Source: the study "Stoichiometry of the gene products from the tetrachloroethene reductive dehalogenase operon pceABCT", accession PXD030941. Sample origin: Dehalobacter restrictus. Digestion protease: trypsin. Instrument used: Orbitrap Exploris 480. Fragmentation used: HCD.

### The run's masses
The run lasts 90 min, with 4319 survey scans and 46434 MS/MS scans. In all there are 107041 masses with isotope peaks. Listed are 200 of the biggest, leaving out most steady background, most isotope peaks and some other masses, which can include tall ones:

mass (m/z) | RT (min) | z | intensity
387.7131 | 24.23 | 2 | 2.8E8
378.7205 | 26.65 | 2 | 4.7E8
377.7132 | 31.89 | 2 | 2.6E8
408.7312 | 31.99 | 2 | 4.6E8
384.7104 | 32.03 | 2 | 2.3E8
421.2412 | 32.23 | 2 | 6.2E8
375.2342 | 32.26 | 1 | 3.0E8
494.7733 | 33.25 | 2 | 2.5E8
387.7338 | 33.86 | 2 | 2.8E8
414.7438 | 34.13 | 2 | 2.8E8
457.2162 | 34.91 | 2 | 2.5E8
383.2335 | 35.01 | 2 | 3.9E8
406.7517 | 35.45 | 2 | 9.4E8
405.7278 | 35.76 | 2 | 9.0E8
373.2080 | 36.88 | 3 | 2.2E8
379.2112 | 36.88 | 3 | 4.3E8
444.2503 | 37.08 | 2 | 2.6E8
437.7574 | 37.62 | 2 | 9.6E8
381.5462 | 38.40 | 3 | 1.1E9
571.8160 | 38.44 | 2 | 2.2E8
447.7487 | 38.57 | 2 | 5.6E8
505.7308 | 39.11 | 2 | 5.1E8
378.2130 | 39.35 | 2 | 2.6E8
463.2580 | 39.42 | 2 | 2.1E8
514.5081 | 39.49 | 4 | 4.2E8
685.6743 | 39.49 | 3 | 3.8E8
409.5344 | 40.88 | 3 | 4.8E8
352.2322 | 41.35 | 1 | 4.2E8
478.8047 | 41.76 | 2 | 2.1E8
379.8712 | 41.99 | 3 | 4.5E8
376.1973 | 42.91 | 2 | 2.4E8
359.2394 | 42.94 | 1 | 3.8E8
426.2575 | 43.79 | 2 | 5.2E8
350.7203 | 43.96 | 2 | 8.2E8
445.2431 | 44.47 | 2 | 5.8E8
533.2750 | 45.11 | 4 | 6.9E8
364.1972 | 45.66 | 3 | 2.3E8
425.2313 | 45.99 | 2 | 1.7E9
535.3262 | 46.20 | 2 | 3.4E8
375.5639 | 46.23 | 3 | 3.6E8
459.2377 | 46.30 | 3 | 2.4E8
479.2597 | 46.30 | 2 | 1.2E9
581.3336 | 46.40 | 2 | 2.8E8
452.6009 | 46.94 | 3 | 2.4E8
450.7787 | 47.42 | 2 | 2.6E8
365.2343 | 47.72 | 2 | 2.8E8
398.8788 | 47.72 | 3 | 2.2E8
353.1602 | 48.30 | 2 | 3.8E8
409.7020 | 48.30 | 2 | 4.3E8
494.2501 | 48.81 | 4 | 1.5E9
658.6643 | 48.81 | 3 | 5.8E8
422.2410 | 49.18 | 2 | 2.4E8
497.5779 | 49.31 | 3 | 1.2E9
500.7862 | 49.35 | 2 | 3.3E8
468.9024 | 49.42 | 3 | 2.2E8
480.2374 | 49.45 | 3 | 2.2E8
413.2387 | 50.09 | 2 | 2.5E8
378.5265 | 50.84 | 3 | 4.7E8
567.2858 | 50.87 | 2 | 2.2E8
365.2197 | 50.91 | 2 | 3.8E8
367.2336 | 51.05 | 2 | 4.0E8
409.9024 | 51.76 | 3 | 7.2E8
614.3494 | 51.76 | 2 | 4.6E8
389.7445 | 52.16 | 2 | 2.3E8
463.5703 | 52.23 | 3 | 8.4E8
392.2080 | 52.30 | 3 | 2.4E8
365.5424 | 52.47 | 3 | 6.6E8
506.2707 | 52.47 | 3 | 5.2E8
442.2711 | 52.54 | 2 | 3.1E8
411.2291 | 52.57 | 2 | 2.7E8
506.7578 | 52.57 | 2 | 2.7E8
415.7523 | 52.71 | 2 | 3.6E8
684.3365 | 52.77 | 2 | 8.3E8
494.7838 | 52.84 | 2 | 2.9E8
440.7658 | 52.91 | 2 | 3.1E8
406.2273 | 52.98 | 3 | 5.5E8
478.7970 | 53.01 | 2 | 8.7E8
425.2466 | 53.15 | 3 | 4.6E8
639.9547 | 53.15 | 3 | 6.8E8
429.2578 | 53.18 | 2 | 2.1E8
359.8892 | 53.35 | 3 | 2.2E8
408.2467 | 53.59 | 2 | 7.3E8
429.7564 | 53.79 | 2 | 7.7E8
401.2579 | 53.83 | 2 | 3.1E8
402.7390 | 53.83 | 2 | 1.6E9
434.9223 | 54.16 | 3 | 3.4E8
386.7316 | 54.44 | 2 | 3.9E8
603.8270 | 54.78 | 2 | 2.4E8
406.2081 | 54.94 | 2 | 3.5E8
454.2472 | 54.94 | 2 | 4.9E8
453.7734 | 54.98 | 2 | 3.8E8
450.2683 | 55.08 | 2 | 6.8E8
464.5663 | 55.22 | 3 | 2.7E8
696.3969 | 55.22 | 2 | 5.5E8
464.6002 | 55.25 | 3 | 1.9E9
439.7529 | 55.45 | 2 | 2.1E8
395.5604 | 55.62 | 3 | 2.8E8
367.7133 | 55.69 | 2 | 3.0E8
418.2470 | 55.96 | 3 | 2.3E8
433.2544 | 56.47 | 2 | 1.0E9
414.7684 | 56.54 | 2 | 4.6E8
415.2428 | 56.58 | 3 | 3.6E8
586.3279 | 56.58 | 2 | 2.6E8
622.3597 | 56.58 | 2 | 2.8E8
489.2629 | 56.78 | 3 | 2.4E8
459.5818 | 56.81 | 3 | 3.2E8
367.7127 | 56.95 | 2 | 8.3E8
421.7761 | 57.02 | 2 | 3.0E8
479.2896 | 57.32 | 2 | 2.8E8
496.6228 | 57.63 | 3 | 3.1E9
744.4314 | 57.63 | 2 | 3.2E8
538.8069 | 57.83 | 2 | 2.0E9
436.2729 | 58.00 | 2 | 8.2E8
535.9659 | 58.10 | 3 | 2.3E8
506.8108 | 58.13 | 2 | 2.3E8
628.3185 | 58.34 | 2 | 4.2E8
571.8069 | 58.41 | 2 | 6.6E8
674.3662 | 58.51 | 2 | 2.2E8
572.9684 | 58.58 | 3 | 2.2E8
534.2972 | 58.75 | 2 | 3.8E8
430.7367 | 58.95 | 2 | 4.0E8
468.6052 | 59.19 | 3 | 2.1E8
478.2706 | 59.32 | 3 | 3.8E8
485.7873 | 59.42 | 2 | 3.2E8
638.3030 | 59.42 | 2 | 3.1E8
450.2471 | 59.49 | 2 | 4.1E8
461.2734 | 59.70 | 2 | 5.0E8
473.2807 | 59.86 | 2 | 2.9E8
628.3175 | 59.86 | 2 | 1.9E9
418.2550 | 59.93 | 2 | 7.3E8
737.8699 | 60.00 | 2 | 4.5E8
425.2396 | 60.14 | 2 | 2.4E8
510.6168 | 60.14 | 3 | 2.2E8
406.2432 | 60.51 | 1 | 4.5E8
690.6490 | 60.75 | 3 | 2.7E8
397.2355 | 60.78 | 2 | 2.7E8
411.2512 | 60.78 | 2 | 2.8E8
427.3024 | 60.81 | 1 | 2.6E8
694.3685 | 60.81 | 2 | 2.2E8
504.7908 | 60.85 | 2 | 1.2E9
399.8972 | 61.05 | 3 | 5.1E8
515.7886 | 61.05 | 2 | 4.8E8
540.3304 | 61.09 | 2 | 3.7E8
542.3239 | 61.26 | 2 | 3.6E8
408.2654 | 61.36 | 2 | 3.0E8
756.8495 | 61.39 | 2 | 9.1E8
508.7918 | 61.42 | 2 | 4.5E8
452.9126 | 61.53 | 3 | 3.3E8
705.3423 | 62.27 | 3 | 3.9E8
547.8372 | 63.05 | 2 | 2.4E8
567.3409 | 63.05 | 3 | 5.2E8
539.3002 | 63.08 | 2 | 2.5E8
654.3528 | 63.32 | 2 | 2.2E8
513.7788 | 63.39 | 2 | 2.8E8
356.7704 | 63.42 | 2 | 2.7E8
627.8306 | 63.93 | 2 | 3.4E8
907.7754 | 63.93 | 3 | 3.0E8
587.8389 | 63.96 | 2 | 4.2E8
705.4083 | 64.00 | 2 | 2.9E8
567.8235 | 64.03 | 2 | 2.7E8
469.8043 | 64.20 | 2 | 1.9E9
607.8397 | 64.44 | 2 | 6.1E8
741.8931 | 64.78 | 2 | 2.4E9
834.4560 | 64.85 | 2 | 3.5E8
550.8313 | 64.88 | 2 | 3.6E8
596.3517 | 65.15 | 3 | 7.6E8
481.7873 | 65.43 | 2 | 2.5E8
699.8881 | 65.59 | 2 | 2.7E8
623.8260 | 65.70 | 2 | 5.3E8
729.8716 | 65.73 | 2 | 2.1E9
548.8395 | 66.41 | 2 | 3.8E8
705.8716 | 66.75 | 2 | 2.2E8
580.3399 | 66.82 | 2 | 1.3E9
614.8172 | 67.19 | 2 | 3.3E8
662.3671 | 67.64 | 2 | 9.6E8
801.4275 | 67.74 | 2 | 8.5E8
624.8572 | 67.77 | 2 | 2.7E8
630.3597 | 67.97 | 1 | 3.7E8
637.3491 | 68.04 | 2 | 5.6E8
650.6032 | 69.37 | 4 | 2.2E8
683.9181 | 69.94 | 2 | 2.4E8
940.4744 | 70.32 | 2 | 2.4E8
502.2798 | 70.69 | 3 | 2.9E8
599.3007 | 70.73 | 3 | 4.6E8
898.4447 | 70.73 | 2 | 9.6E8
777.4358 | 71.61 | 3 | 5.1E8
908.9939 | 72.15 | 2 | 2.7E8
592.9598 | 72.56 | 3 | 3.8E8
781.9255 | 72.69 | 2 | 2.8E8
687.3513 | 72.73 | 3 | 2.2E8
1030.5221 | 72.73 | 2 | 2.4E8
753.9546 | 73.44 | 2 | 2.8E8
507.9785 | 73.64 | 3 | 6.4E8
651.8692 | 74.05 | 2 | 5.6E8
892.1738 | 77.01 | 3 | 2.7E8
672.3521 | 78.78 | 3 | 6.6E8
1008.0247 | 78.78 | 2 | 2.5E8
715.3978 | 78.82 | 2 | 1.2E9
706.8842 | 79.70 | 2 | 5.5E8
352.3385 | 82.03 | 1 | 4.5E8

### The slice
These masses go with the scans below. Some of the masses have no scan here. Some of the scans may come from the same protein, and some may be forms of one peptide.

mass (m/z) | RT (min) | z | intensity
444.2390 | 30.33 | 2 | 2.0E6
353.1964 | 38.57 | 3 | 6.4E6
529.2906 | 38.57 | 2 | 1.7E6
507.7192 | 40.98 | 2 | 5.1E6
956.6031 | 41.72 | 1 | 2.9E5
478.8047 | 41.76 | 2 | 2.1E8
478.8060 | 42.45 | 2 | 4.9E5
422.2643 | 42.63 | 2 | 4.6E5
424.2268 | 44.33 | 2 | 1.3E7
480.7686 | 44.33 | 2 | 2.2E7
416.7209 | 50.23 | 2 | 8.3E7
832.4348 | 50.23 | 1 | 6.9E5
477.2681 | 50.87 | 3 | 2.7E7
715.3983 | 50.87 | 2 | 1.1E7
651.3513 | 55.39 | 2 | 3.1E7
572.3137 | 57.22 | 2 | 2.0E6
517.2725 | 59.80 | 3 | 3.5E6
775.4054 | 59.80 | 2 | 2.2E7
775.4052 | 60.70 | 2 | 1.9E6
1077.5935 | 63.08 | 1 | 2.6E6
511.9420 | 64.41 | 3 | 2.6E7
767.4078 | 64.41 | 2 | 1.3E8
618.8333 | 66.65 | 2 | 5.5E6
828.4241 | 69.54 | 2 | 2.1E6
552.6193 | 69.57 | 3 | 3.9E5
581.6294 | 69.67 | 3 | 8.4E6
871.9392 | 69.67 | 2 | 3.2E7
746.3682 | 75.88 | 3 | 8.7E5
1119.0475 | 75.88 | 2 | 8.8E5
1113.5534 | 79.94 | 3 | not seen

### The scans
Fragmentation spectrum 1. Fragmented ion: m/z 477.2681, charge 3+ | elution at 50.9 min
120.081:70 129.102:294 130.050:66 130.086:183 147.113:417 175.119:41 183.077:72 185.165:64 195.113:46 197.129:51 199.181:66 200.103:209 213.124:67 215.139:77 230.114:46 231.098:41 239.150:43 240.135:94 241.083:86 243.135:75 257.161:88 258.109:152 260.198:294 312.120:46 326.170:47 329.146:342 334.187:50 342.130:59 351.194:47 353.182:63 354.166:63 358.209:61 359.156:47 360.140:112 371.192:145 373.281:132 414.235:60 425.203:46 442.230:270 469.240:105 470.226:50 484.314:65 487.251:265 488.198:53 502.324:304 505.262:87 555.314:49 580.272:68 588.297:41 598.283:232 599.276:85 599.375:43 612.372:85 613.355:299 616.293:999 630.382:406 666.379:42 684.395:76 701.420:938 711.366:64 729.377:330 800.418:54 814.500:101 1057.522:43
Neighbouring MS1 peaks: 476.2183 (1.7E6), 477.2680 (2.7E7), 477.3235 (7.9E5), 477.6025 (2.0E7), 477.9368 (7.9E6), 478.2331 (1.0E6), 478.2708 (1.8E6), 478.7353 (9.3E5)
Peaks accounted for:
147.113  y1 +K
260.198  y2 +I
373.281  y3 +I
502.324  y4 +E
630.382  y5 +Q
701.420  y6 +A
814.500  y7 +I
257.161  b2 +KQ
358.209  b3 +T
487.251  b4 +E
616.293  b5 +E
729.377  b6 +I
800.418  b7 +A
1057.522  b9 +QE
129.102  y1-18
130.086  y1-17
484.314  y4-18
612.372  y5-18
613.355  y5-17
684.395  y6-17
239.150  b2-18
240.135  b2-17
120.081  b2-18^2+
469.240  b4-18
470.226  b4-17
598.283  b5-18
711.366  b6-18
588.297  a5
200.103  internal AQ
215.139  internal EI-28
230.114  internal QT
231.098  internal TE
243.135  internal EI
258.109  internal QE
329.146  internal AQE
342.130  internal TEE-18
353.182  internal QEI-18
359.156  internal QTE
360.140  internal TEE
371.192  internal QEI
442.230  internal EIAQ
488.198  internal QTEE
Best candidate: KQTEEIAQEIIK (99%)

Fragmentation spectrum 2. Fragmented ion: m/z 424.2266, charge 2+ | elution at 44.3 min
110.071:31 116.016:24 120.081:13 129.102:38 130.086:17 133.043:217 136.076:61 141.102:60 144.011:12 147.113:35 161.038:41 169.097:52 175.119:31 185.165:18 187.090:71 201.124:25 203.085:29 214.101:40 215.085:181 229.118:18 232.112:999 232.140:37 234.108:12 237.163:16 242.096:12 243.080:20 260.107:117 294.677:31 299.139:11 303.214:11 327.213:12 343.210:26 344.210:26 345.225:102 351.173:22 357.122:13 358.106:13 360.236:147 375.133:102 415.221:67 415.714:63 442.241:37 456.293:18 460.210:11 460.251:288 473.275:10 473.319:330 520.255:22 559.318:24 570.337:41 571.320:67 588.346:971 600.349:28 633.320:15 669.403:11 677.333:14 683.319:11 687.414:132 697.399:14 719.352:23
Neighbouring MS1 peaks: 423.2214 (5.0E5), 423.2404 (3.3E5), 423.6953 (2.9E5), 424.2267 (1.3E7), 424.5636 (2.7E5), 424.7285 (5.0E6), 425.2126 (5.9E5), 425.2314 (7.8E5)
Peaks accounted for:
147.113  y1 +K
303.214  y2 +R
360.236  y3 +G
473.319  y4 +L
237.163  y4^2+
588.346  y5 +D
294.677  y5^2+
687.414  y6 +V
344.210  y6^2+
260.107  b2 +C[Carbamidomethyl]V
375.133  b3 +D
351.173  b6^2+ +LGR
129.102  y1-18
130.086  y1-17
343.210  y3-17
456.293  y4-17
570.337  y5-18
571.320  y5-17
669.403  y6-18
242.096  b2-18
357.122  b3-18
133.043  a1
232.112  a2
415.221  precursor-18^2+
415.714  precursor-17^2+
201.124  internal DL-28
229.118  internal DL
327.213  internal LGR
442.241  internal DLGR
Best candidate: C[Carbamidomethyl]VDLGRK (99%)

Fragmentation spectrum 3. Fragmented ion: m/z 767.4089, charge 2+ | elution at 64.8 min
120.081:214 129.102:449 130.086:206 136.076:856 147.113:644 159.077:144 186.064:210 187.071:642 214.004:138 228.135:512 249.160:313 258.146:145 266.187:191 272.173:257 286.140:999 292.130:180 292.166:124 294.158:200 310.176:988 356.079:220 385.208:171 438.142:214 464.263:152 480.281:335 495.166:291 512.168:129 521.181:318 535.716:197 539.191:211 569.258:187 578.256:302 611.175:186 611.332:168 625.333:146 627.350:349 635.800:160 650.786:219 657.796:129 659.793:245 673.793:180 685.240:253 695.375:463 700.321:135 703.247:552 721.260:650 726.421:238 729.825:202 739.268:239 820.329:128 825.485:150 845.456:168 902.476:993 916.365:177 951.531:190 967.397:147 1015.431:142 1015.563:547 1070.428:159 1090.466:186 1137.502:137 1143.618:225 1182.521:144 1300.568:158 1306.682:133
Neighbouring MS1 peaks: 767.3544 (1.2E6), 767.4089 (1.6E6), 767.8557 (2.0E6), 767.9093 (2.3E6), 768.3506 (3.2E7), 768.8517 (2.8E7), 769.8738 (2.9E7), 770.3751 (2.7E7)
Peaks accounted for:
272.173  y2 +PR
845.456  y7
902.476  y8 +G
1015.563  y9 +I
1143.618  y10 +Q
1306.682  y11 +Y
228.135  b2 +IN
136.076  Imm-Y
Best candidate: INYQIGTMIEVPR (99%)

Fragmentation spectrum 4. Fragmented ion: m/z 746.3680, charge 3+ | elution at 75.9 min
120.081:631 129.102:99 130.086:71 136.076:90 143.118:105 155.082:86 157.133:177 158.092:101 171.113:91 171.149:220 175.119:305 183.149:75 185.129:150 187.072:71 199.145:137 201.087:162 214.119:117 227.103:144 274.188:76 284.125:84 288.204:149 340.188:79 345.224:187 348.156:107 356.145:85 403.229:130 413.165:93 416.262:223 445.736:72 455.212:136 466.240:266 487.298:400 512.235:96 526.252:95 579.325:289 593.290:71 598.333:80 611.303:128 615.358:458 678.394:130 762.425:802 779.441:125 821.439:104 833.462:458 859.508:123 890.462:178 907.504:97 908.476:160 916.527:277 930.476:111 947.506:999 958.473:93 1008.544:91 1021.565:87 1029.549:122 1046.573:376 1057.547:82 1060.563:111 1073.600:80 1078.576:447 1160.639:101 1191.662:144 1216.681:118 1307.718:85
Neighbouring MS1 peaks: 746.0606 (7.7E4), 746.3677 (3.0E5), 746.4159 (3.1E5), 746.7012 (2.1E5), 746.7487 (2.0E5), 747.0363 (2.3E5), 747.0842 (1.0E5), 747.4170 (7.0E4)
Peaks accounted for:
175.119  y1 +R
466.240  y4 +GFS
579.325  y5 +L
678.394  y6 +V
779.441  y7 +T
907.504  y8 +Q
1008.544  y9 +T
201.087  b2 +AE
348.156  b3 +F
158.092  y1-17
445.736  y8-17^2+
120.081  Imm-F
Best candidate: AEFFSFGTNDLTQTVLGFSR (90%)

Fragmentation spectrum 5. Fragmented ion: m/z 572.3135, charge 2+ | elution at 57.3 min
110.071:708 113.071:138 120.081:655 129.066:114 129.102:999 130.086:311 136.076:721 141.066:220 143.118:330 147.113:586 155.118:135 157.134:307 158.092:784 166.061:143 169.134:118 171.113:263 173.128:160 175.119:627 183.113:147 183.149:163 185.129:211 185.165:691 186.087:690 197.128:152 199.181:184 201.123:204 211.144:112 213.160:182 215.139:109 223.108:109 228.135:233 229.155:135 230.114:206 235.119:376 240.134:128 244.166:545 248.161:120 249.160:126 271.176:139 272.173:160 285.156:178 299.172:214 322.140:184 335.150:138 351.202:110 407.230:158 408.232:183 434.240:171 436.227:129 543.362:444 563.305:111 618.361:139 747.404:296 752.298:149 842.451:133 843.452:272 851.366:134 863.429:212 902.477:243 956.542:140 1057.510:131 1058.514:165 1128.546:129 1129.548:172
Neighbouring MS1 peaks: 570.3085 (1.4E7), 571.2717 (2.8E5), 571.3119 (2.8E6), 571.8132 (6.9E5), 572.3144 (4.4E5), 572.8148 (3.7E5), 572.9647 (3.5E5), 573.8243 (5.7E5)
Peaks accounted for:
175.119  y1 +R
272.173  y2 +P
902.477  y8
299.172  b3 +QIG
158.092  y1-17
271.176  a3
563.305  precursor-18^2+
Best candidate: QIGTMIEVPR (35%)

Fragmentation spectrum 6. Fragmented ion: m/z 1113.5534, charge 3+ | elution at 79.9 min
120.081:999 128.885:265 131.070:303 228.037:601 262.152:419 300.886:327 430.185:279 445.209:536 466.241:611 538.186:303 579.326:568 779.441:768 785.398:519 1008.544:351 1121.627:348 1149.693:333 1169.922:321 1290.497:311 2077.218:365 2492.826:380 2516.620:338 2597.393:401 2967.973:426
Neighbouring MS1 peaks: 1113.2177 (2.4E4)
Peaks accounted for:
262.152  y2 +SR
466.241  y4 +GF
579.326  y5 +L
779.441  y7 +TV
1008.544  y9 +TQ
1121.627  y10 +L
785.398  b8
445.209  internal PFAE
120.081  Imm-F
Best candidate: AALTADEIAPFAEFFSFGTNDLTQTVLGFSR selected as M+2 (60%)

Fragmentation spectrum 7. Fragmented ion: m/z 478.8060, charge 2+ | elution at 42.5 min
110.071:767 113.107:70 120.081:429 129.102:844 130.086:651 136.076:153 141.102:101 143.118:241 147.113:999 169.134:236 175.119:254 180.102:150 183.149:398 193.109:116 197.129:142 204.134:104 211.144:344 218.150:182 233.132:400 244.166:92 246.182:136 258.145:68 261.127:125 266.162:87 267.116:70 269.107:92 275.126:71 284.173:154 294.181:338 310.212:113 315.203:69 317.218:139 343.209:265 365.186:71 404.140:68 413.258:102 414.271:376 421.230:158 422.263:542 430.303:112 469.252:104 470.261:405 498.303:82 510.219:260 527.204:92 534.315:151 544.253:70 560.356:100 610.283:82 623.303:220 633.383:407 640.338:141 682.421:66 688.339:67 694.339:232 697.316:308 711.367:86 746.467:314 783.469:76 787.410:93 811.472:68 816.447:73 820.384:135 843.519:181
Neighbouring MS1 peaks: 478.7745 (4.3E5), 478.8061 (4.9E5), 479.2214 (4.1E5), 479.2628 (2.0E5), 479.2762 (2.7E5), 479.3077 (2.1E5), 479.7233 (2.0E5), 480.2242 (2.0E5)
Peaks accounted for:
147.113  y1 +K
284.173  y2 +H
421.230  y3 +H
534.315  y4 +I
633.383  y5 +V
746.467  y6 +L
843.519  y7 +P
422.263  y7^2+
211.144  b2 +IP
129.102  y1-18
130.086  y1-17
266.162  y2-18
183.149  a2
310.212  internal PLV
560.356  internal PLVIH
110.071  Imm-H
Best candidate: IPLVIHHK (99%)

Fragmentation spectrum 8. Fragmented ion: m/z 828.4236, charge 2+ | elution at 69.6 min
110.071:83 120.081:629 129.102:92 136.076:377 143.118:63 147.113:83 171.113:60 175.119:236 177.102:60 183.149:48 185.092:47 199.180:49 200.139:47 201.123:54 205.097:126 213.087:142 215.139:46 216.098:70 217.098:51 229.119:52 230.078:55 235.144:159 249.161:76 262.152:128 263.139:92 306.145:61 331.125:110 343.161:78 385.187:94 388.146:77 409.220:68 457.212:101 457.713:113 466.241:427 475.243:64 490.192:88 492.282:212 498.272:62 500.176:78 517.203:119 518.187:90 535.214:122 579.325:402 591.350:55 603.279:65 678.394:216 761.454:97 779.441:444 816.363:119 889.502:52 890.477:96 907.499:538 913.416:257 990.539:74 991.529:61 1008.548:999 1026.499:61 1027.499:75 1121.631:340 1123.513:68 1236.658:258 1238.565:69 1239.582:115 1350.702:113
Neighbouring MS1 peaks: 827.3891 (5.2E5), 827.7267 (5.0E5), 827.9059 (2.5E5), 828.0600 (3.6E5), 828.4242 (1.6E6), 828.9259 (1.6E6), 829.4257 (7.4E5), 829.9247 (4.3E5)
Compared with scan 4, the neutral mass is about 581.25 Da lighter. Shared peaks include that scan's y1, y4, y5, y6, y7, y8 and y9.
Peaks accounted for:
175.119  y1 +R
262.152  y2 +S
409.220  y3 +F
466.241  y4 +G
579.325  y5 +L
678.394  y6 +V
779.441  y7 +T
907.499  y8 +Q
1008.548  y9 +T
1121.631  y10 +L
1236.658  y11 +D
1350.702  y12 +N
205.097  b2 +FG
306.145  b3 +T
535.214  b5 +ND
890.477  y8-17
990.539  y9-18
991.529  y9-17
517.203  b5-18
518.187  b5-17
177.102  a2
143.118  internal LG-28
171.113  internal LG
201.123  internal TV
215.139  internal LT
216.098  internal TN
229.119  internal DL
230.078  internal ND
331.125  internal TND
343.161  internal NDL
388.146  internal GTND
120.081  Imm-F
Best candidate: FGTNDLTQTVLGFSR (99%)

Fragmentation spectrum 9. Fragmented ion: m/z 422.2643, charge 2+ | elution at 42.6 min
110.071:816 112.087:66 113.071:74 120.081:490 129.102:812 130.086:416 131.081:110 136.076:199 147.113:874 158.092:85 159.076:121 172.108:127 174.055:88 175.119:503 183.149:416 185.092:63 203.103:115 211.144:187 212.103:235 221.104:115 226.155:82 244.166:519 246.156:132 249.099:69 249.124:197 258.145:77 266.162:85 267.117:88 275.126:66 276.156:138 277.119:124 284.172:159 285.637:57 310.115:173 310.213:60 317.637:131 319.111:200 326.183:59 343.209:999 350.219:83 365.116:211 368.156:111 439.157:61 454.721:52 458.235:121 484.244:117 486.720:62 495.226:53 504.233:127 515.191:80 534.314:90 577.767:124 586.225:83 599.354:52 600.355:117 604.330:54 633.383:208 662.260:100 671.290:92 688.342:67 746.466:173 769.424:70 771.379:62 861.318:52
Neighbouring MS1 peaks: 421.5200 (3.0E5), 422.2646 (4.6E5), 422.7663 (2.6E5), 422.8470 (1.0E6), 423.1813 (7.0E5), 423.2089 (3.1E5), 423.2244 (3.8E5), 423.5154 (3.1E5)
Relative to scan 7, the neutral mass is about 113.08 Da lighter. The peaks in common include scan 7's y1, y2, y4, y5 and y6.
Peaks accounted for:
147.113  y1 +K
284.172  y2 +H
534.314  y4 +IH
633.383  y5 +V
746.466  y6 +L
211.144  b2 +PL
310.213  b3 +V
129.102  y1-18
130.086  y1-17
266.162  y2-18
183.149  a2
350.219  internal VIH
110.071  Imm-H
Best candidate: PLVIHHK (98%)

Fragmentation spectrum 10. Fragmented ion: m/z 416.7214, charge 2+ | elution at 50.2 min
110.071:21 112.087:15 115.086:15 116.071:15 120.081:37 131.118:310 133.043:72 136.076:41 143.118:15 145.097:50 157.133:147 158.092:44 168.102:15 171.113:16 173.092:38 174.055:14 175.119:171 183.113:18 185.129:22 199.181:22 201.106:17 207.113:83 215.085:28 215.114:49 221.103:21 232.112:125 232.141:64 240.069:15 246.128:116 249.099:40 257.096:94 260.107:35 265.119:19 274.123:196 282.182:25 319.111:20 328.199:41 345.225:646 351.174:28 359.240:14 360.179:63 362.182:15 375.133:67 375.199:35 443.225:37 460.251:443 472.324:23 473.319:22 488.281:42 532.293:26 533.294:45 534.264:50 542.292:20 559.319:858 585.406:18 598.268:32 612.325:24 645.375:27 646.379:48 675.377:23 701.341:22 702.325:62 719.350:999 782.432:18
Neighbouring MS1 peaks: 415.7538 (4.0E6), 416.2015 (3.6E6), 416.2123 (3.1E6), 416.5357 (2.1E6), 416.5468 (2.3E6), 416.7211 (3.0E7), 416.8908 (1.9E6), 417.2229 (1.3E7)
Peaks accounted for:
175.119  y1 +R
232.141  y2 +G
345.225  y3 +L
460.251  y4 +D
559.319  y5 +V
719.350  y6 +C[Carbamidomethyl]
360.179  y6^2+
274.123  b2 +IC[Carbamidomethyl]
158.092  y1-17
215.114  y2-17
328.199  y3-17
443.225  y4-17
542.292  y5-17
701.341  y6-18
702.325  y6-17
351.174  y6-18^2+
246.128  a2
143.118  internal LG-28
171.113  internal LG
232.112  internal C[Carbamidomethyl]V-28
260.107  internal C[Carbamidomethyl]V
375.133  internal C[Carbamidomethyl]VD
112.087  Imm-R-17
133.043  Imm-C(cam)
Best candidate: IC[Carbamidomethyl]VDLGR (98%)

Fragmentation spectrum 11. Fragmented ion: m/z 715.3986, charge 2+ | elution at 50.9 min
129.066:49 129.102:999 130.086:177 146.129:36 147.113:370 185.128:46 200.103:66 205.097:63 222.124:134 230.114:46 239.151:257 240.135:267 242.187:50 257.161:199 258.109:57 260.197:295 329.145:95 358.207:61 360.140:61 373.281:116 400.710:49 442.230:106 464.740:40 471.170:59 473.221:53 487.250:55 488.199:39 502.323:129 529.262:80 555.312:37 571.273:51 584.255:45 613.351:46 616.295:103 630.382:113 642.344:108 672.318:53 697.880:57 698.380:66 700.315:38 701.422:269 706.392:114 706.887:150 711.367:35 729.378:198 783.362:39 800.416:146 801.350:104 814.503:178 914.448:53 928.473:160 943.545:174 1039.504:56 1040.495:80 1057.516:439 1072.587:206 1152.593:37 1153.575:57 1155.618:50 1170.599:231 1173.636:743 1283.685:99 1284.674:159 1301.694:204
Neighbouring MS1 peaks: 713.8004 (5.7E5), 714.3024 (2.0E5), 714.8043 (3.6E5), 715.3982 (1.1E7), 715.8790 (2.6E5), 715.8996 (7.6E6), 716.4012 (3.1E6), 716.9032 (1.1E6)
Same neutral mass as scan 1, at another charge and at about the same time. Shared peaks include scan 1's b9, y1, y2, y3, y4, y5, y6 and y7.
Peaks accounted for:
147.113  y1 +K
260.197  y2 +I
373.281  y3 +I
502.323  y4 +E
630.382  y5 +Q
701.422  y6 +A
814.503  y7 +I
943.545  y8 +E
1072.587  y9 +E
1173.636  y10 +T
1301.694  y11 +Q
257.161  b2 +KQ
358.207  b3 +T
487.250  b4 +E
616.295  b5 +E
729.378  b6 +I
800.416  b7 +A
400.710  b7^2+
928.473  b8 +Q
464.740  b8^2+
1057.516  b9 +E
529.262  b9^2+
1170.599  b10 +I
1283.685  b11 +I
642.344  b11^2+
129.102  y1-18
130.086  y1-17
242.187  y2-18
613.351  y5-17
1155.618  y10-18
1284.674  y11-17
239.151  b2-18
240.135  b2-17
711.367  b6-18
1039.504  b9-18
1040.495  b9-17
1152.593  b10-18
1153.575  b10-17
706.392  precursor-18^2+
706.887  precursor-17^2+
185.128  internal IA
200.103  internal AQ
230.114  internal QT
258.109  internal QE
329.145  internal AQE
360.140  internal TEE
442.230  internal EIAQ
473.221  internal TEEI
488.199  internal QTEE
Best candidate: KQTEEIAQEIIK (99%)

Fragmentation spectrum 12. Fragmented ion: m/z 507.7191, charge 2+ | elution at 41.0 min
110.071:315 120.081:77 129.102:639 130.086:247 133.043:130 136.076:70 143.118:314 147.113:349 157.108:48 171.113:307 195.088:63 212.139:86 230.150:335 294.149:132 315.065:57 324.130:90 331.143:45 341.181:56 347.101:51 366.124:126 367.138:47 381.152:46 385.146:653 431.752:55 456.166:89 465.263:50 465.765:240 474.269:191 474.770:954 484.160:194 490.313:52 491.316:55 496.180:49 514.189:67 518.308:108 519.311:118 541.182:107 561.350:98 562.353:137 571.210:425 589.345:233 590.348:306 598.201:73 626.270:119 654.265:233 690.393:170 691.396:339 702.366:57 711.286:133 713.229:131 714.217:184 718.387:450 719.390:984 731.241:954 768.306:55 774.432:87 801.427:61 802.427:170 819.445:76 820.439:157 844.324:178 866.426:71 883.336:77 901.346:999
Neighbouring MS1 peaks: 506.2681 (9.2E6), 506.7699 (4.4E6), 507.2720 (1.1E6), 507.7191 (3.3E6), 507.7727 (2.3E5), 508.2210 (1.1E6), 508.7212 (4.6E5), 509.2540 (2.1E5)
Peaks accounted for:
385.146  y4
514.189  y5 +E
571.210  y6 +G
731.241  y7 +C[Carbamidomethyl]
366.124  y7^2+
844.324  y8 +I
901.346  y9 +G
171.113  b2 +IG
367.138  y4-18
496.180  y5-18
713.229  y7-18
883.336  y9-18
143.118  a2
324.130  internal GEH
331.143  internal GIC[Carbamidomethyl]
347.101  internal C[Carbamidomethyl]GE
381.152  internal GEHG
484.160  internal C[Carbamidomethyl]GEH
110.071  Imm-H
133.043  Imm-C(cam)
Best candidate: IGIC[Carbamidomethyl]GEHGGD (99%)

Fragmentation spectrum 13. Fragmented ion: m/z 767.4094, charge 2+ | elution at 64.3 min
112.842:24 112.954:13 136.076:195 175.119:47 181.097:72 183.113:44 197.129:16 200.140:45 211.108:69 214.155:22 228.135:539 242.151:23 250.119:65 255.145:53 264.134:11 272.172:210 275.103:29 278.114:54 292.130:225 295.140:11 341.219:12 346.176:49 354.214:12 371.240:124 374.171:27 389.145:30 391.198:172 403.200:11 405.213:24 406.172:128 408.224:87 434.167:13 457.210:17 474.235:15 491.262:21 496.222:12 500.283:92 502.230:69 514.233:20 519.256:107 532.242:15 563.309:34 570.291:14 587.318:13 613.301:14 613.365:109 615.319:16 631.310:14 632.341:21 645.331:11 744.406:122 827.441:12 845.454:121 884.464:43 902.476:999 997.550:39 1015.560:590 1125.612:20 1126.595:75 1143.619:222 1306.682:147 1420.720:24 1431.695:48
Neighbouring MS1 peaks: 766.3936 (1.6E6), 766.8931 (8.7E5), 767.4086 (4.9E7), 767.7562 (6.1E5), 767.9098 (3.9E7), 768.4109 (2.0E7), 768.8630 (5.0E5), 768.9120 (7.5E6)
The same precursor as scan 3 and at about the same time. The peaks in common include scan 3's b2, y2, y7, y8, y9, y10 and y11.
Peaks accounted for:
175.119  y1 +R
272.172  y2 +P
371.240  y3 +V
500.283  y4 +E
613.365  y5 +I
744.406  y6 +M
845.454  y7 +T
902.476  y8 +G
1015.560  y9 +I
1143.619  y10 +Q
1306.682  y11 +Y
1420.720  y12 +N
228.135  b2 +IN
391.198  b3 +Y
519.256  b4 +Q
632.341  b5 +I
255.145  y2-17
354.214  y3-17
827.441  y7-18
884.464  y8-18
997.550  y9-18
1125.612  y10-18
1126.595  y10-17
563.309  y10-18^2+
645.331  y11-17^2+
211.108  b2-17
374.171  b3-17
502.230  b4-17
615.319  b5-17
200.140  a2
491.262  a4
197.129  internal VP
214.155  internal QI-28
242.151  internal QI
250.119  internal NY-28
264.134  internal YQ-28
278.114  internal NY
292.130  internal YQ
403.200  internal IGTM
405.213  internal YQI
406.172  internal NYQ
136.076  Imm-Y
Best candidate: INYQIGTMIEVPR (99%)

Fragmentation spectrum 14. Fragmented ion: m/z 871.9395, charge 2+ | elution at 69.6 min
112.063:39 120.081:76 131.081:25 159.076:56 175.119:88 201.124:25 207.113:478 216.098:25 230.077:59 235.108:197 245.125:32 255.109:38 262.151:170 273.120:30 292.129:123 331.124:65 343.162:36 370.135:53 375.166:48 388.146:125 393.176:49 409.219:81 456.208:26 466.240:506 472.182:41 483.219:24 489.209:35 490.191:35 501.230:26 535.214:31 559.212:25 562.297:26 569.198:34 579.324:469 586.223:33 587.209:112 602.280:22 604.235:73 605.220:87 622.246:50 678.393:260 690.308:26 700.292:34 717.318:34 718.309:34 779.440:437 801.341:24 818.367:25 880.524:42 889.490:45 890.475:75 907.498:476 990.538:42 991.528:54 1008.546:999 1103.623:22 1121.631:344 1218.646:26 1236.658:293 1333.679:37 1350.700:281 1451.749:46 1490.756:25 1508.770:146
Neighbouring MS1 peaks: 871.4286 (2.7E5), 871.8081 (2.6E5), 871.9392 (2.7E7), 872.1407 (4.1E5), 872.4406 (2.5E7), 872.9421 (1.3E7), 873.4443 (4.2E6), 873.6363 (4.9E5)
Relative to scan 8, this peptide measures about 87.03 Da heavier. Recurring here: scan 8's y5, y6, y7, y8, y9, y10, y11 and y12. Shifted by that mass: that scan's b2 to 292.129 (b3 here), b3 to 393.176 (b4 here), b5 to 622.246 (b6 here).
Peaks accounted for:
175.119  y1 +R
262.151  y2 +S
409.219  y3 +F
466.240  y4 +G
579.324  y5 +L
678.393  y6 +V
779.440  y7 +T
907.498  y8 +Q
1008.546  y9 +T
1121.631  y10 +L
1236.658  y11 +D
1350.700  y12 +N
1451.749  y13 +T
1508.770  y14 +G
235.108  b2 +SF
292.129  b3 +G
393.176  b4 +T
622.246  b6 +ND
245.125  y2-17
562.297  y5-17
889.490  y8-18
890.475  y8-17
990.538  y9-18
991.528  y9-17
1103.623  y10-18
1218.646  y11-18
1333.679  y12-17
1490.756  y14-18
375.166  b4-18
489.209  b5-18
490.191  b5-17
604.235  b6-18
605.220  b6-17
717.318  b7-18
718.309  b7-17
818.367  b8-18
207.113  a2
131.081  internal GT-28
159.076  internal GT
201.124  internal TV
216.098  internal TN
230.077  internal ND
255.109  internal GTN-18
273.120  internal GTN
331.124  internal TND
343.162  internal NDL
388.146  internal GTND
120.081  Imm-F
Best candidate: SFGTNDLTQTVLGFSR (99%)

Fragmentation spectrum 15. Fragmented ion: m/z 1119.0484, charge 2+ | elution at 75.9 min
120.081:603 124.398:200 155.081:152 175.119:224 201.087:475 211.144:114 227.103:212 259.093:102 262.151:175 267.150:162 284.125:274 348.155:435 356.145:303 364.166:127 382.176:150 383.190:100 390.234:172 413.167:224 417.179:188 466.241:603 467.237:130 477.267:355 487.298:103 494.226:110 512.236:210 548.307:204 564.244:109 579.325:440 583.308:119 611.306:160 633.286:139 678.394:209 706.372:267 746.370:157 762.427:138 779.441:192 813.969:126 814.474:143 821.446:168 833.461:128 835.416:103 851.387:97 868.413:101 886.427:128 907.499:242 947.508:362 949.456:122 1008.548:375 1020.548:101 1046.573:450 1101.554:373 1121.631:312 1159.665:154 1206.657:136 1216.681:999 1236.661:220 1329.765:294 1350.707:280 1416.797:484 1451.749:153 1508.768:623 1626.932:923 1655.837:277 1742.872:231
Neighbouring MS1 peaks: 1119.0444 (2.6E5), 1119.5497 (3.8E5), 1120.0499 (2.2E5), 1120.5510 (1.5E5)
Same neutral mass as scan 4, in a different charge state and at about the same time. Shared peaks include scan 4's b3, y1, y4, y5, y6, y7, y8 and y9.
Peaks accounted for:
175.119  y1 +R
262.151  y2 +S
466.241  y4 +GF
579.325  y5 +L
678.394  y6 +V
779.441  y7 +T
907.499  y8 +Q
1008.548  y9 +T
1121.631  y10 +L
1236.661  y11 +D
1350.707  y12 +N
1451.749  y13 +T
1508.768  y14 +G
1655.837  y15 +F
1742.872  y16 +S
201.087  b2 +AE
348.155  b3 +F
746.370  y14-17^2+
564.244  b5-18
364.166  internal FFS-18
382.176  internal FFS
120.081  Imm-F
Best candidate: AEFFSFGTNDLTQTVLGFSR (99%)

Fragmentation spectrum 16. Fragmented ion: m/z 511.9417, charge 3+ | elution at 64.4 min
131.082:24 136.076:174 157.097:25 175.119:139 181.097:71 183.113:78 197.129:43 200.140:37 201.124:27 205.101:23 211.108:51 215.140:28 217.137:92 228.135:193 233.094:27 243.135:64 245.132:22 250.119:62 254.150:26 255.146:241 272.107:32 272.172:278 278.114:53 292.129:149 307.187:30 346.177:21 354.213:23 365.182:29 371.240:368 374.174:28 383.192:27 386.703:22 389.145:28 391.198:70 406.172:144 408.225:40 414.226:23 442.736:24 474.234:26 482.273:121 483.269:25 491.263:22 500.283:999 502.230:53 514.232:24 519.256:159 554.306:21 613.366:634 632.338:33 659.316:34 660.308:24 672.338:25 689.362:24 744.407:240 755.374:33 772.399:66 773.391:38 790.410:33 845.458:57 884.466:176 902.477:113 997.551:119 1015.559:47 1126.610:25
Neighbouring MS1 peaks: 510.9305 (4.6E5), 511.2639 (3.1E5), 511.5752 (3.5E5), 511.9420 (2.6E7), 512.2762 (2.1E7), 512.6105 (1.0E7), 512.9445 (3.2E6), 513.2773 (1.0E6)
The same neutral mass as scan 3, at another charge and at about the same time. Shared peaks include scan 3's b2, y2, y7, y8 and y9.
Peaks accounted for:
175.119  y1 +R
272.172  y2 +P
371.240  y3 +V
500.283  y4 +E
613.366  y5 +I
307.187  y5^2+
744.407  y6 +M
845.458  y7 +T
902.477  y8 +G
1015.559  y9 +I
228.135  b2 +IN
391.198  b3 +Y
519.256  b4 +Q
632.338  b5 +I
689.362  b6 +G
790.410  b7 +T
255.146  y2-17
354.213  y3-17
482.273  y4-18
414.226  y7-18^2+
884.466  y8-18
442.736  y8-18^2+
997.551  y9-18
211.108  b2-17
374.174  b3-17
502.230  b4-17
672.338  b6-17
772.399  b7-18
200.140  a2
491.263  a4
197.129  internal VP
205.101  internal TM-28
215.140  internal IE-28
217.137  internal MI-28
233.094  internal TM
243.135  internal IE
245.132  internal MI
250.119  internal NY-28
278.114  internal NY
292.129  internal YQ
346.177  internal TMI
406.172  internal NYQ
136.076  Imm-Y
Best candidate: INYQIGTMIEVPR (99%)

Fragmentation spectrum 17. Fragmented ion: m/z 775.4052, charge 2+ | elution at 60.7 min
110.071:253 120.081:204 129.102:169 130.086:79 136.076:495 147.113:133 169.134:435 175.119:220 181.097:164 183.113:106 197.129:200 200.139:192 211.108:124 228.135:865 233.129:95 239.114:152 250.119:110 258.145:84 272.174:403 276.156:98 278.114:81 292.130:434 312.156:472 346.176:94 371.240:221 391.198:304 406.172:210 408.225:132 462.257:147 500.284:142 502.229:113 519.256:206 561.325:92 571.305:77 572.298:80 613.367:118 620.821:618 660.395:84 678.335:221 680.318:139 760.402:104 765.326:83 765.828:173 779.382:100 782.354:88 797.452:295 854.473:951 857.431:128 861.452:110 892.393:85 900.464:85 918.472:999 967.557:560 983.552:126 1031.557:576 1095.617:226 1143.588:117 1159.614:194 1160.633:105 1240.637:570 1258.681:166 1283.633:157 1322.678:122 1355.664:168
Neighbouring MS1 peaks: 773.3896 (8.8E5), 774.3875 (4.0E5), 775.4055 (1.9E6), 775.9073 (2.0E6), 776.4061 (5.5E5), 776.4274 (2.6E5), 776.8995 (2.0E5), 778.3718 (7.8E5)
Relative to scan 13, the neutral mass is about 15.99 Da heavier. Recurring here: scan 13's b2, b3, b4, y1, y2, y3, y4 and y5. Shifted by that mass: scan 13's y6 to 760.402, y7 to 861.452, y8 to 918.472, y9 to 1031.557, y10 to 1159.614.
Peaks accounted for:
175.119  y1 +R
272.174  y2 +P
371.240  y3 +V
500.284  y4 +E
613.367  y5 +I
760.402  y6 +M[Oxidation]
861.452  y7 +T
918.472  y8 +G
1031.557  y9 +I
1159.614  y10 +Q
1322.678  y11 +Y
228.135  b2 +IN
391.198  b3 +Y
519.256  b4 +Q
797.452  y7-64
854.473  y8-64
900.464  y8-18
967.557  y9-64
1095.617  y10-64
571.305  y10-18^2+
1258.681  y11-64
211.108  b2-17
502.229  b4-17
200.139  a2
406.172  internal NYQ
136.076  Imm-Y
Best candidate: INYQIGTM[Oxidation]IEVPR (99%)

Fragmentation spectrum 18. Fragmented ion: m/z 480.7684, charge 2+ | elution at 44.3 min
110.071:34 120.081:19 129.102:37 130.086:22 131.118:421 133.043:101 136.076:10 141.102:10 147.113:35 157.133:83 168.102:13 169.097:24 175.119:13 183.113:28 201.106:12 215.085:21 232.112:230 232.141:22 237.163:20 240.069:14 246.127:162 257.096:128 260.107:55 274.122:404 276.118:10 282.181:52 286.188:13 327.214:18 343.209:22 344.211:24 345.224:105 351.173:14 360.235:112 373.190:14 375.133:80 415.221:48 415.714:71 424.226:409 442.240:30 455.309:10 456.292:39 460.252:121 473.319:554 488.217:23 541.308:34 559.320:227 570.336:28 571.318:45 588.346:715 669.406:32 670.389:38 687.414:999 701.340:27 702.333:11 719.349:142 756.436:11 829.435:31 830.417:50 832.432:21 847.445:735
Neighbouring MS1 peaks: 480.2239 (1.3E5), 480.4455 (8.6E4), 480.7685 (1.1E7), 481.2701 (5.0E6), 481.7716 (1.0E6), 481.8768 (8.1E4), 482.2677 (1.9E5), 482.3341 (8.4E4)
Compared with scan 2, the neutral mass is about 113.08 Da heavier. The two peak together, so the shorter may have broken off the longer in the ion source. Shared peaks include that scan's y1, y3, y4, y4^2+, y5, y6 and y6^2+. Moved by the same mass: scan 2's b2 to 373.190 (b3 here), b3 to 488.217 (b4 here).
Peaks accounted for:
147.113  y1 +K
360.235  y3 +GR
473.319  y4 +L
237.163  y4^2+
588.346  y5 +D
687.414  y6 +V
344.211  y6^2+
847.445  y7 +C[Carbamidomethyl]
424.226  y7^2+
274.122  b2 +IC[Carbamidomethyl]
373.190  b3 +V
488.217  b4 +D
129.102  y1-18
130.086  y1-17
286.188  y2-17
343.209  y3-17
455.309  y4-18
456.292  y4-17
570.336  y5-18
571.318  y5-17
669.406  y6-18
670.389  y6-17
829.435  y7-18
830.417  y7-17
415.221  y7-18^2+
415.714  y7-17^2+
246.127  a2
232.112  internal C[Carbamidomethyl]V-28
260.107  internal C[Carbamidomethyl]V
327.214  internal LGR
375.133  internal C[Carbamidomethyl]VD
442.240  internal DLGR
133.043  Imm-C(cam)
Best candidate: IC[Carbamidomethyl]VDLGRK (99%)

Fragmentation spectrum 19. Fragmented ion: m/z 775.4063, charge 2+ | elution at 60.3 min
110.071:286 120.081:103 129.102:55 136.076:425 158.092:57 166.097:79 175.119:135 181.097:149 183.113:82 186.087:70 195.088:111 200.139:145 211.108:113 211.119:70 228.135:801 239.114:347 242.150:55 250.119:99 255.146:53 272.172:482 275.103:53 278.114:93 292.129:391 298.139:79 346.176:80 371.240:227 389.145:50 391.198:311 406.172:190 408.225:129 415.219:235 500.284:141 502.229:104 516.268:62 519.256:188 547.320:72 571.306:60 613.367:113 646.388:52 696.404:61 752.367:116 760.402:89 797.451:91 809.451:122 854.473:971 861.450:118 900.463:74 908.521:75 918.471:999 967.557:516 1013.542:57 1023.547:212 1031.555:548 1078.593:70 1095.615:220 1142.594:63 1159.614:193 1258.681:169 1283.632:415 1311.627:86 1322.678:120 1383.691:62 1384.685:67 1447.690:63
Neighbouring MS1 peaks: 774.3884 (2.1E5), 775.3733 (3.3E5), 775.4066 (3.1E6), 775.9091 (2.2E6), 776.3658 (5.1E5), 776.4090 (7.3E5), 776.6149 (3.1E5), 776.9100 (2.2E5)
Same precursor as scan 17 and at about the same time. The peaks in common include that scan's y4, y5, y6, y7, y8, y9, y10 and y11.
Peaks accounted for:
175.119  y1 +R
272.172  y2 +P
371.240  y3 +V
500.284  y4 +E
613.367  y5 +I
760.402  y6 +M[Oxidation]
861.450  y7 +T
918.471  y8 +G
1031.555  y9 +I
1159.614  y10 +Q
1322.678  y11 +Y
228.135  b2 +IN
391.198  b3 +Y
519.256  b4 +Q
158.092  y1-17
255.146  y2-17
696.404  y6-64
797.451  y7-64
854.473  y8-64
900.463  y8-18
967.557  y9-64
1013.542  y9-18
1095.615  y10-64
1142.594  y10-17
571.306  y10-18^2+
1258.681  y11-64
211.108  b2-17
502.229  b4-17
200.139  a2
242.150  internal QI
250.119  internal NY-28
278.114  internal NY
292.129  internal YQ
406.172  internal NYQ
136.076  Imm-Y
Best candidate: INYQIGTM[Oxidation]IEVPR (99%)

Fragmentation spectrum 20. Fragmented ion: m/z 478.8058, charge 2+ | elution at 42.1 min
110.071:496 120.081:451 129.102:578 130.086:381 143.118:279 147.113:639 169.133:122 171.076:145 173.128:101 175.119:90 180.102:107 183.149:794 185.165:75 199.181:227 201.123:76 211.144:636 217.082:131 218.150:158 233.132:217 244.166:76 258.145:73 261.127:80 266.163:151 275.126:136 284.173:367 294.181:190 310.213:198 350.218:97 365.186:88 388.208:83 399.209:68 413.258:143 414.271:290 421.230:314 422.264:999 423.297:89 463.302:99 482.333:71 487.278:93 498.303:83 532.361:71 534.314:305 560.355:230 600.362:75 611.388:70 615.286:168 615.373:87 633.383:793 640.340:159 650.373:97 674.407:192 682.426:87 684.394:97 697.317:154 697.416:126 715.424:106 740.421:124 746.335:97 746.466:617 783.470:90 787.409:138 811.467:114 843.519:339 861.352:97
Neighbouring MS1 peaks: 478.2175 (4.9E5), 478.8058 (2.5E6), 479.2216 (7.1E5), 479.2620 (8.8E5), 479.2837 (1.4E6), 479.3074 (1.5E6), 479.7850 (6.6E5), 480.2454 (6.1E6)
Same precursor as scan 7 and at about the same time. Shared peaks include scan 7's y1, y2, y3, y4, y5, y6, y7 and y7^2+.
Peaks accounted for:
147.113  y1 +K
284.173  y2 +H
421.230  y3 +H
534.314  y4 +I
633.383  y5 +V
746.466  y6 +L
843.519  y7 +P
422.264  y7^2+
211.144  b2 +IP
423.297  b4 +LV
129.102  y1-18
130.086  y1-17
266.163  y2-18
183.149  a2
275.126  internal HH
310.213  internal PLV
350.218  internal VIH
388.208  internal IHH
463.302  internal LVIH
487.278  internal VIHH
560.355  internal PLVIH
697.416  internal PLVIHH
110.071  Imm-H
Best candidate: IPLVIHHK (99%)
Probable second peptide in the scan: RLVEIAEK (2+), giving b4 498.303, b5 611.388, b6 682.426, b7 811.467

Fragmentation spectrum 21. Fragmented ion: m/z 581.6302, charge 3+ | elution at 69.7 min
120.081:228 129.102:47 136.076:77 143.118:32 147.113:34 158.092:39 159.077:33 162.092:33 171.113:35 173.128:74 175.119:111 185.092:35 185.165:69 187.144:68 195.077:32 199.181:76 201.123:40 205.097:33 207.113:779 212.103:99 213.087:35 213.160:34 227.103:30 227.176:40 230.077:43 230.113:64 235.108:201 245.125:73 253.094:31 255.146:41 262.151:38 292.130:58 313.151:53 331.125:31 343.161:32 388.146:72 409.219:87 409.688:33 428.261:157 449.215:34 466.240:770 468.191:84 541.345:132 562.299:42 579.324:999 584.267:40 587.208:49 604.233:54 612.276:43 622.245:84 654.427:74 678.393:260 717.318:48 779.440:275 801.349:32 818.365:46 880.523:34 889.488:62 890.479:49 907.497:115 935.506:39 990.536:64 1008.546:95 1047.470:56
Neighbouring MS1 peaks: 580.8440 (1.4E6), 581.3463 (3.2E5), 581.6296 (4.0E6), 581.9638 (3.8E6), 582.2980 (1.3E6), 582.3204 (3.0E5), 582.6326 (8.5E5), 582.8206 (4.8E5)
Same neutral mass as scan 14, in a different charge state and at about the same time. Shared peaks include that scan's y2, y3, y4, y5, y6, y7, y8 and y9.
Peaks accounted for:
175.119  y1 +R
262.151  y2 +S
409.219  y3 +F
466.240  y4 +G
579.324  y5 +L
678.393  y6 +V
779.440  y7 +T
907.497  y8 +Q
1008.546  y9 +T
235.108  b2 +SF
292.130  b3 +G
622.245  b6 +TND
158.092  y1-17
245.125  y2-17
449.215  y4-17
562.299  y5-17
889.488  y8-18
890.479  y8-17
990.536  y9-18
604.233  b6-18
717.318  b7-18
818.365  b8-18
1047.470  b10-18
207.113  a2
143.118  internal LG-28
159.077  internal GT
171.113  internal LG
173.128  internal TV-28
185.165  internal VL-28
201.123  internal TV
205.097  internal FG
212.103  internal TQ-18
213.160  internal VL
230.077  internal ND
230.113  internal TQ
331.125  internal TND
343.161  internal NDL
388.146  internal GTND
120.081  Imm-F
Best candidate: SFGTNDLTQTVLGFSR (99%)

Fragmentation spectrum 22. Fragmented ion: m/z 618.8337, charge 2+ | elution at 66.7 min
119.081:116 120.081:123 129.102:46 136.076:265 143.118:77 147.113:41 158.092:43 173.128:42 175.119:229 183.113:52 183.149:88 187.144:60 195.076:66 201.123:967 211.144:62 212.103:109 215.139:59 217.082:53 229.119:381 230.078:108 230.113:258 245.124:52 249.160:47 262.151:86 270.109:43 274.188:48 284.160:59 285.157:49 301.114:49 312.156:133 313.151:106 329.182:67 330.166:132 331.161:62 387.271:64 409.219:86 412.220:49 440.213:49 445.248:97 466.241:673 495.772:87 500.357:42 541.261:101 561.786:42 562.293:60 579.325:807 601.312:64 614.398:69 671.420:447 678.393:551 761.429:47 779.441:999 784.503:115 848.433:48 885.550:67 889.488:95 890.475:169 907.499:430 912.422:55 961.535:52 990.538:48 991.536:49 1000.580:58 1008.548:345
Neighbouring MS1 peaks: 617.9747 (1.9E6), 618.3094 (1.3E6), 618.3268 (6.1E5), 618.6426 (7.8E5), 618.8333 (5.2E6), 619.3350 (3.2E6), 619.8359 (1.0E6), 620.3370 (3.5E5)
Relative to scan 8, the neutral mass is about 419.18 Da lighter. Shared peaks include scan 8's y2, y3, y4, y5, y6, y7, y8 and y9.
Peaks accounted for:
175.119  y1 +R
262.151  y2 +S
409.219  y3 +F
466.241  y4 +G
579.325  y5 +L
678.393  y6 +V
779.441  y7 +T
907.499  y8 +Q
1008.548  y9 +T
229.119  b2 +DL
330.166  b3 +T
158.092  y1-17
245.124  y2-17
562.293  y5-17
761.429  y7-18
889.488  y8-18
890.475  y8-17
445.248  y8-18^2+
990.538  y9-18
495.772  y9-18^2+
312.156  b3-18
440.213  b4-18
541.261  b5-18
201.123  a2
187.144  internal LT-28
212.103  internal TQ-18
215.139  internal LT
230.113  internal TQ
313.151  internal TQT-18
329.182  internal QTV
331.161  internal TQT
120.081  Imm-F
991.536  y9-18 13C
Best candidate: DLTQTVLGFSR (99%)

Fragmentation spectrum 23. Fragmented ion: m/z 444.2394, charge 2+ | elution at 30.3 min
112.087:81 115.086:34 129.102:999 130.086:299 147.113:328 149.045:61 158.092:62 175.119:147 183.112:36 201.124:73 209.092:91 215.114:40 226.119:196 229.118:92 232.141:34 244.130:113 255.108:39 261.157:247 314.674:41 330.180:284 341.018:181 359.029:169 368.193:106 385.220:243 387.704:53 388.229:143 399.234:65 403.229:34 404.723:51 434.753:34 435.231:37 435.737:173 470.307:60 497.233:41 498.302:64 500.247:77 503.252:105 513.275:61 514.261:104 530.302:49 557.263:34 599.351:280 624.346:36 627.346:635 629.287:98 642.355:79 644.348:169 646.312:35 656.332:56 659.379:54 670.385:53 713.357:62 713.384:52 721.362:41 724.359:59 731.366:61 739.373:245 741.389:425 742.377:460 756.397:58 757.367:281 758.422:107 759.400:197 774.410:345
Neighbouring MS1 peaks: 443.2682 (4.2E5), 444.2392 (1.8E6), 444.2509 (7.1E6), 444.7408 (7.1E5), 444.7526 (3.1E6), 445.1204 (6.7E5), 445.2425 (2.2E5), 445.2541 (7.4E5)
Peaks accounted for:
175.119  y1 +R
232.141  y2 +G
388.229  y4 +GV
503.252  y5 +D
330.180  y6^2+ +R
229.118  b2 +LD
385.220  b3 +R
500.247  b4 +D
557.263  b5 +G
656.332  b6 +V
713.357  b7 +G
158.092  y1-17
215.114  y2-17
757.367  y7-17
368.193  b3-17
201.124  a2
435.231  precursor-18^2+
112.087  Imm-R-17
Best candidate: LDRDGVGR (99%)

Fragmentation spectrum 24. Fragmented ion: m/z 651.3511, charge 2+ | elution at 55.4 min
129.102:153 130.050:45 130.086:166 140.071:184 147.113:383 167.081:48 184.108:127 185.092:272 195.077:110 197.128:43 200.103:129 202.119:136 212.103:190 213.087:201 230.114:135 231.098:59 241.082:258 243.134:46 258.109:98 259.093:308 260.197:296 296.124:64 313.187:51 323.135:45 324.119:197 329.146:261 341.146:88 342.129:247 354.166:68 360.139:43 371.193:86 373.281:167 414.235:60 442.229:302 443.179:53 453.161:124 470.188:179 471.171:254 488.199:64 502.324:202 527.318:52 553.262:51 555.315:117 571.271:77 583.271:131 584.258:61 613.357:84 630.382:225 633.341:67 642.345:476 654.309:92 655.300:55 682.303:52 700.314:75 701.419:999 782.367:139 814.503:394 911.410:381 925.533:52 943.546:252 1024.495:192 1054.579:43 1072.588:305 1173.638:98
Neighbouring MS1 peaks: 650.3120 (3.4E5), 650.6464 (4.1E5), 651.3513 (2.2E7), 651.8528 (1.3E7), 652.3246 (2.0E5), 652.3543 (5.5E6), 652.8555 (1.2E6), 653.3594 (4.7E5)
Against scan 1, this peptide measures about 128.09 Da lighter. Shared peaks include that scan's y1, y2, y3, y4, y5, y6 and y7. Moved by the same mass: scan 1's b3 to 230.114 (b2 here), b5 to 488.199 (b4 here).
Peaks accounted for:
147.113  y1 +K
260.197  y2 +I
373.281  y3 +I
502.324  y4 +E
630.382  y5 +Q
701.419  y6 +A
814.503  y7 +I
943.546  y8 +E
1072.588  y9 +E
1173.638  y10 +T
230.114  b2 +QT
488.199  b4 +EE
129.102  y1-18
130.086  y1-17
613.357  y5-17
925.533  y8-18
1054.579  y9-18
212.103  b2-18
213.087  b2-17
341.146  b3-18
342.129  b3-17
470.188  b4-18
471.171  b4-17
583.271  b5-18
584.258  b5-17
654.309  b6-18
655.300  b6-17
782.367  b7-18
911.410  b8-18
1024.495  b9-18
202.119  a2
642.345  precursor-18^2+
200.103  internal AQ
231.098  internal TE
241.082  internal EE-18
243.134  internal EI
258.109  internal QE
259.093  internal EE
313.187  internal IAQ
329.146  internal AQE
360.139  internal TEE
371.193  internal QEI
442.229  internal EIAQ
Best candidate: QTEEIAQEIIK (99%)

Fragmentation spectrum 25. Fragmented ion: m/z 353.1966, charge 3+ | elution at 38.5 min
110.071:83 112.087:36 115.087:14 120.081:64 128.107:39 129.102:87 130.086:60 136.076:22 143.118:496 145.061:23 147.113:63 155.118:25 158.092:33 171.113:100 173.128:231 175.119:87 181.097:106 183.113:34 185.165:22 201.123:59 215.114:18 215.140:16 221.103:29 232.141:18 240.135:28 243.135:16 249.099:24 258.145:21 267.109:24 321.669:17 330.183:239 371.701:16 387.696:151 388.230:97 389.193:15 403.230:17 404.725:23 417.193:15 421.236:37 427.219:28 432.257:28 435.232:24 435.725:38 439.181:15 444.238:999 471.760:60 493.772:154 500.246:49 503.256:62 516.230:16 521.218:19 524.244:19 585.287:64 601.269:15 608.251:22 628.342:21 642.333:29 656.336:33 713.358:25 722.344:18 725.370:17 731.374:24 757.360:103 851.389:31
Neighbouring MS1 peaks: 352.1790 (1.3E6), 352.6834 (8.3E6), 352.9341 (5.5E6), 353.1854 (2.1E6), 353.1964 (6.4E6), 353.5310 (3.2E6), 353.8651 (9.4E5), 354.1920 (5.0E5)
Relative to scan 23, the neutral mass is about 170.10 Da heavier. Recurring here: scan 23's y1, y2, y4, y5 and y6^2+.
Peaks accounted for:
175.119  y1 +R
232.141  y2 +G
388.230  y4 +GV
503.256  y5 +D
330.183  y6^2+ +R
387.696  y7^2+ +D
444.238  y8^2+ +L
493.772  y9^2+ +V
171.113  b2 +AV
158.092  y1-17
215.114  y2-17
642.333  y6-17
321.669  y6-17^2+
757.360  y7-17
435.232  y8-18^2+
435.725  y8-17^2+
143.118  a2
500.246  internal LDRD
112.087  Imm-R-17
Best candidate: AVLDRDGVGR (99%)

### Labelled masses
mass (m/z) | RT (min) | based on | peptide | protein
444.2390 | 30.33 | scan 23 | LDRDGVGR | Pyruvate, phosphate dikinase (A0A857DGC1)
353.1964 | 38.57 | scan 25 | AVLDRDGVGR | Pyruvate, phosphate dikinase (A0A857DGC1)
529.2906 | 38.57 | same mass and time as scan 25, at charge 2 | AVLDRDGVGR | Pyruvate, phosphate dikinase (A0A857DGC1)
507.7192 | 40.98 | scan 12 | IGIC[Carbamidomethyl]GEHGGD | Pyruvate, phosphate dikinase (A0A857DGC1)
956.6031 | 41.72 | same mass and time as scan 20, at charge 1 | IPLVIHHK | Pyruvate, phosphate dikinase (A0A857DGC1)
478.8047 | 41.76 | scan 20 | IPLVIHHK | Pyruvate, phosphate dikinase (A0A857DGC1)
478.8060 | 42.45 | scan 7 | IPLVIHHK | Pyruvate, phosphate dikinase (A0A857DGC1)
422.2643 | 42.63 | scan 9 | PLVIHHK | Pyruvate, phosphate dikinase (A0A857DGC1)
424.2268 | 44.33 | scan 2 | C[Carbamidomethyl]VDLGRK | Pyruvate, phosphate dikinase (A0A857DGC1)
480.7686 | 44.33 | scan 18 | IC[Carbamidomethyl]VDLGRK | Pyruvate, phosphate dikinase (A0A857DGC1)
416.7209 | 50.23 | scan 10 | IC[Carbamidomethyl]VDLGR | Pyruvate, phosphate dikinase (A0A857DGC1)
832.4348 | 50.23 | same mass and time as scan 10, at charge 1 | IC[Carbamidomethyl]VDLGR | Pyruvate, phosphate dikinase (A0A857DGC1)
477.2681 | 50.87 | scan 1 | KQTEEIAQEIIK | Pyruvate, phosphate dikinase (A0A857DGC1)
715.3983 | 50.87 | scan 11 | KQTEEIAQEIIK | Pyruvate, phosphate dikinase (A0A857DGC1)
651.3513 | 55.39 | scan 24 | QTEEIAQEIIK | Pyruvate, phosphate dikinase (A0A857DGC1)
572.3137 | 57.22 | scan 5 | QIGTMIEVPR (only a guess) | Pyruvate, phosphate dikinase (A0A857DGC1), if the peptide is right
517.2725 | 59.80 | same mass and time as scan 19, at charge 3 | INYQIGTM[Oxidation]IEVPR | Pyruvate, phosphate dikinase (A0A857DGC1)
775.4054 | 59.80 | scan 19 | INYQIGTM[Oxidation]IEVPR | Pyruvate, phosphate dikinase (A0A857DGC1)
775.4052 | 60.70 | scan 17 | INYQIGTM[Oxidation]IEVPR | Pyruvate, phosphate dikinase (A0A857DGC1)
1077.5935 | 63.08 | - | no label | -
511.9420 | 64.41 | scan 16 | INYQIGTMIEVPR | Pyruvate, phosphate dikinase (A0A857DGC1)
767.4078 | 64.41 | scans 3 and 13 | INYQIGTMIEVPR | Pyruvate, phosphate dikinase (A0A857DGC1)
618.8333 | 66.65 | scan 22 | DLTQTVLGFSR | Pyruvate, phosphate dikinase (A0A857DGC1)
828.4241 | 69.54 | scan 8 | FGTNDLTQTVLGFSR | Pyruvate, phosphate dikinase (A0A857DGC1)
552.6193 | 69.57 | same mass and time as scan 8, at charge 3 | FGTNDLTQTVLGFSR | Pyruvate, phosphate dikinase (A0A857DGC1)
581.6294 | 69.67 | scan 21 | SFGTNDLTQTVLGFSR | Pyruvate, phosphate dikinase (A0A857DGC1)
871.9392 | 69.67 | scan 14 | SFGTNDLTQTVLGFSR | Pyruvate, phosphate dikinase (A0A857DGC1)
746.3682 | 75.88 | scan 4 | AEFFSFGTNDLTQTVLGFSR | Pyruvate, phosphate dikinase (A0A857DGC1)
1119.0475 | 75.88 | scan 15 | AEFFSFGTNDLTQTVLGFSR | Pyruvate, phosphate dikinase (A0A857DGC1)
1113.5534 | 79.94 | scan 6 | AALTADEIAPFAEFFSFGTNDLTQTVLGFSR selected as M+2 (uncertain) | Pyruvate, phosphate dikinase (A0A857DGC1), if the peptide is right

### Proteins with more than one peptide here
- Scans 1, 2, 3, 4, 7, 8, 9, 10, 11, 12, 13, 14, 15, 16, 17, 18, 19, 20, 21, 22, 23, 24 and 25: 15 peptides of Pyruvate, phosphate dikinase (GQ588_03370, A0A857DGC1). These scans cover residues 716-723, 730-741, 747-759, 771-790, 813-822, 826-833 and 840-849 of its 887 residues. Scans 5 and 6 may belong here too.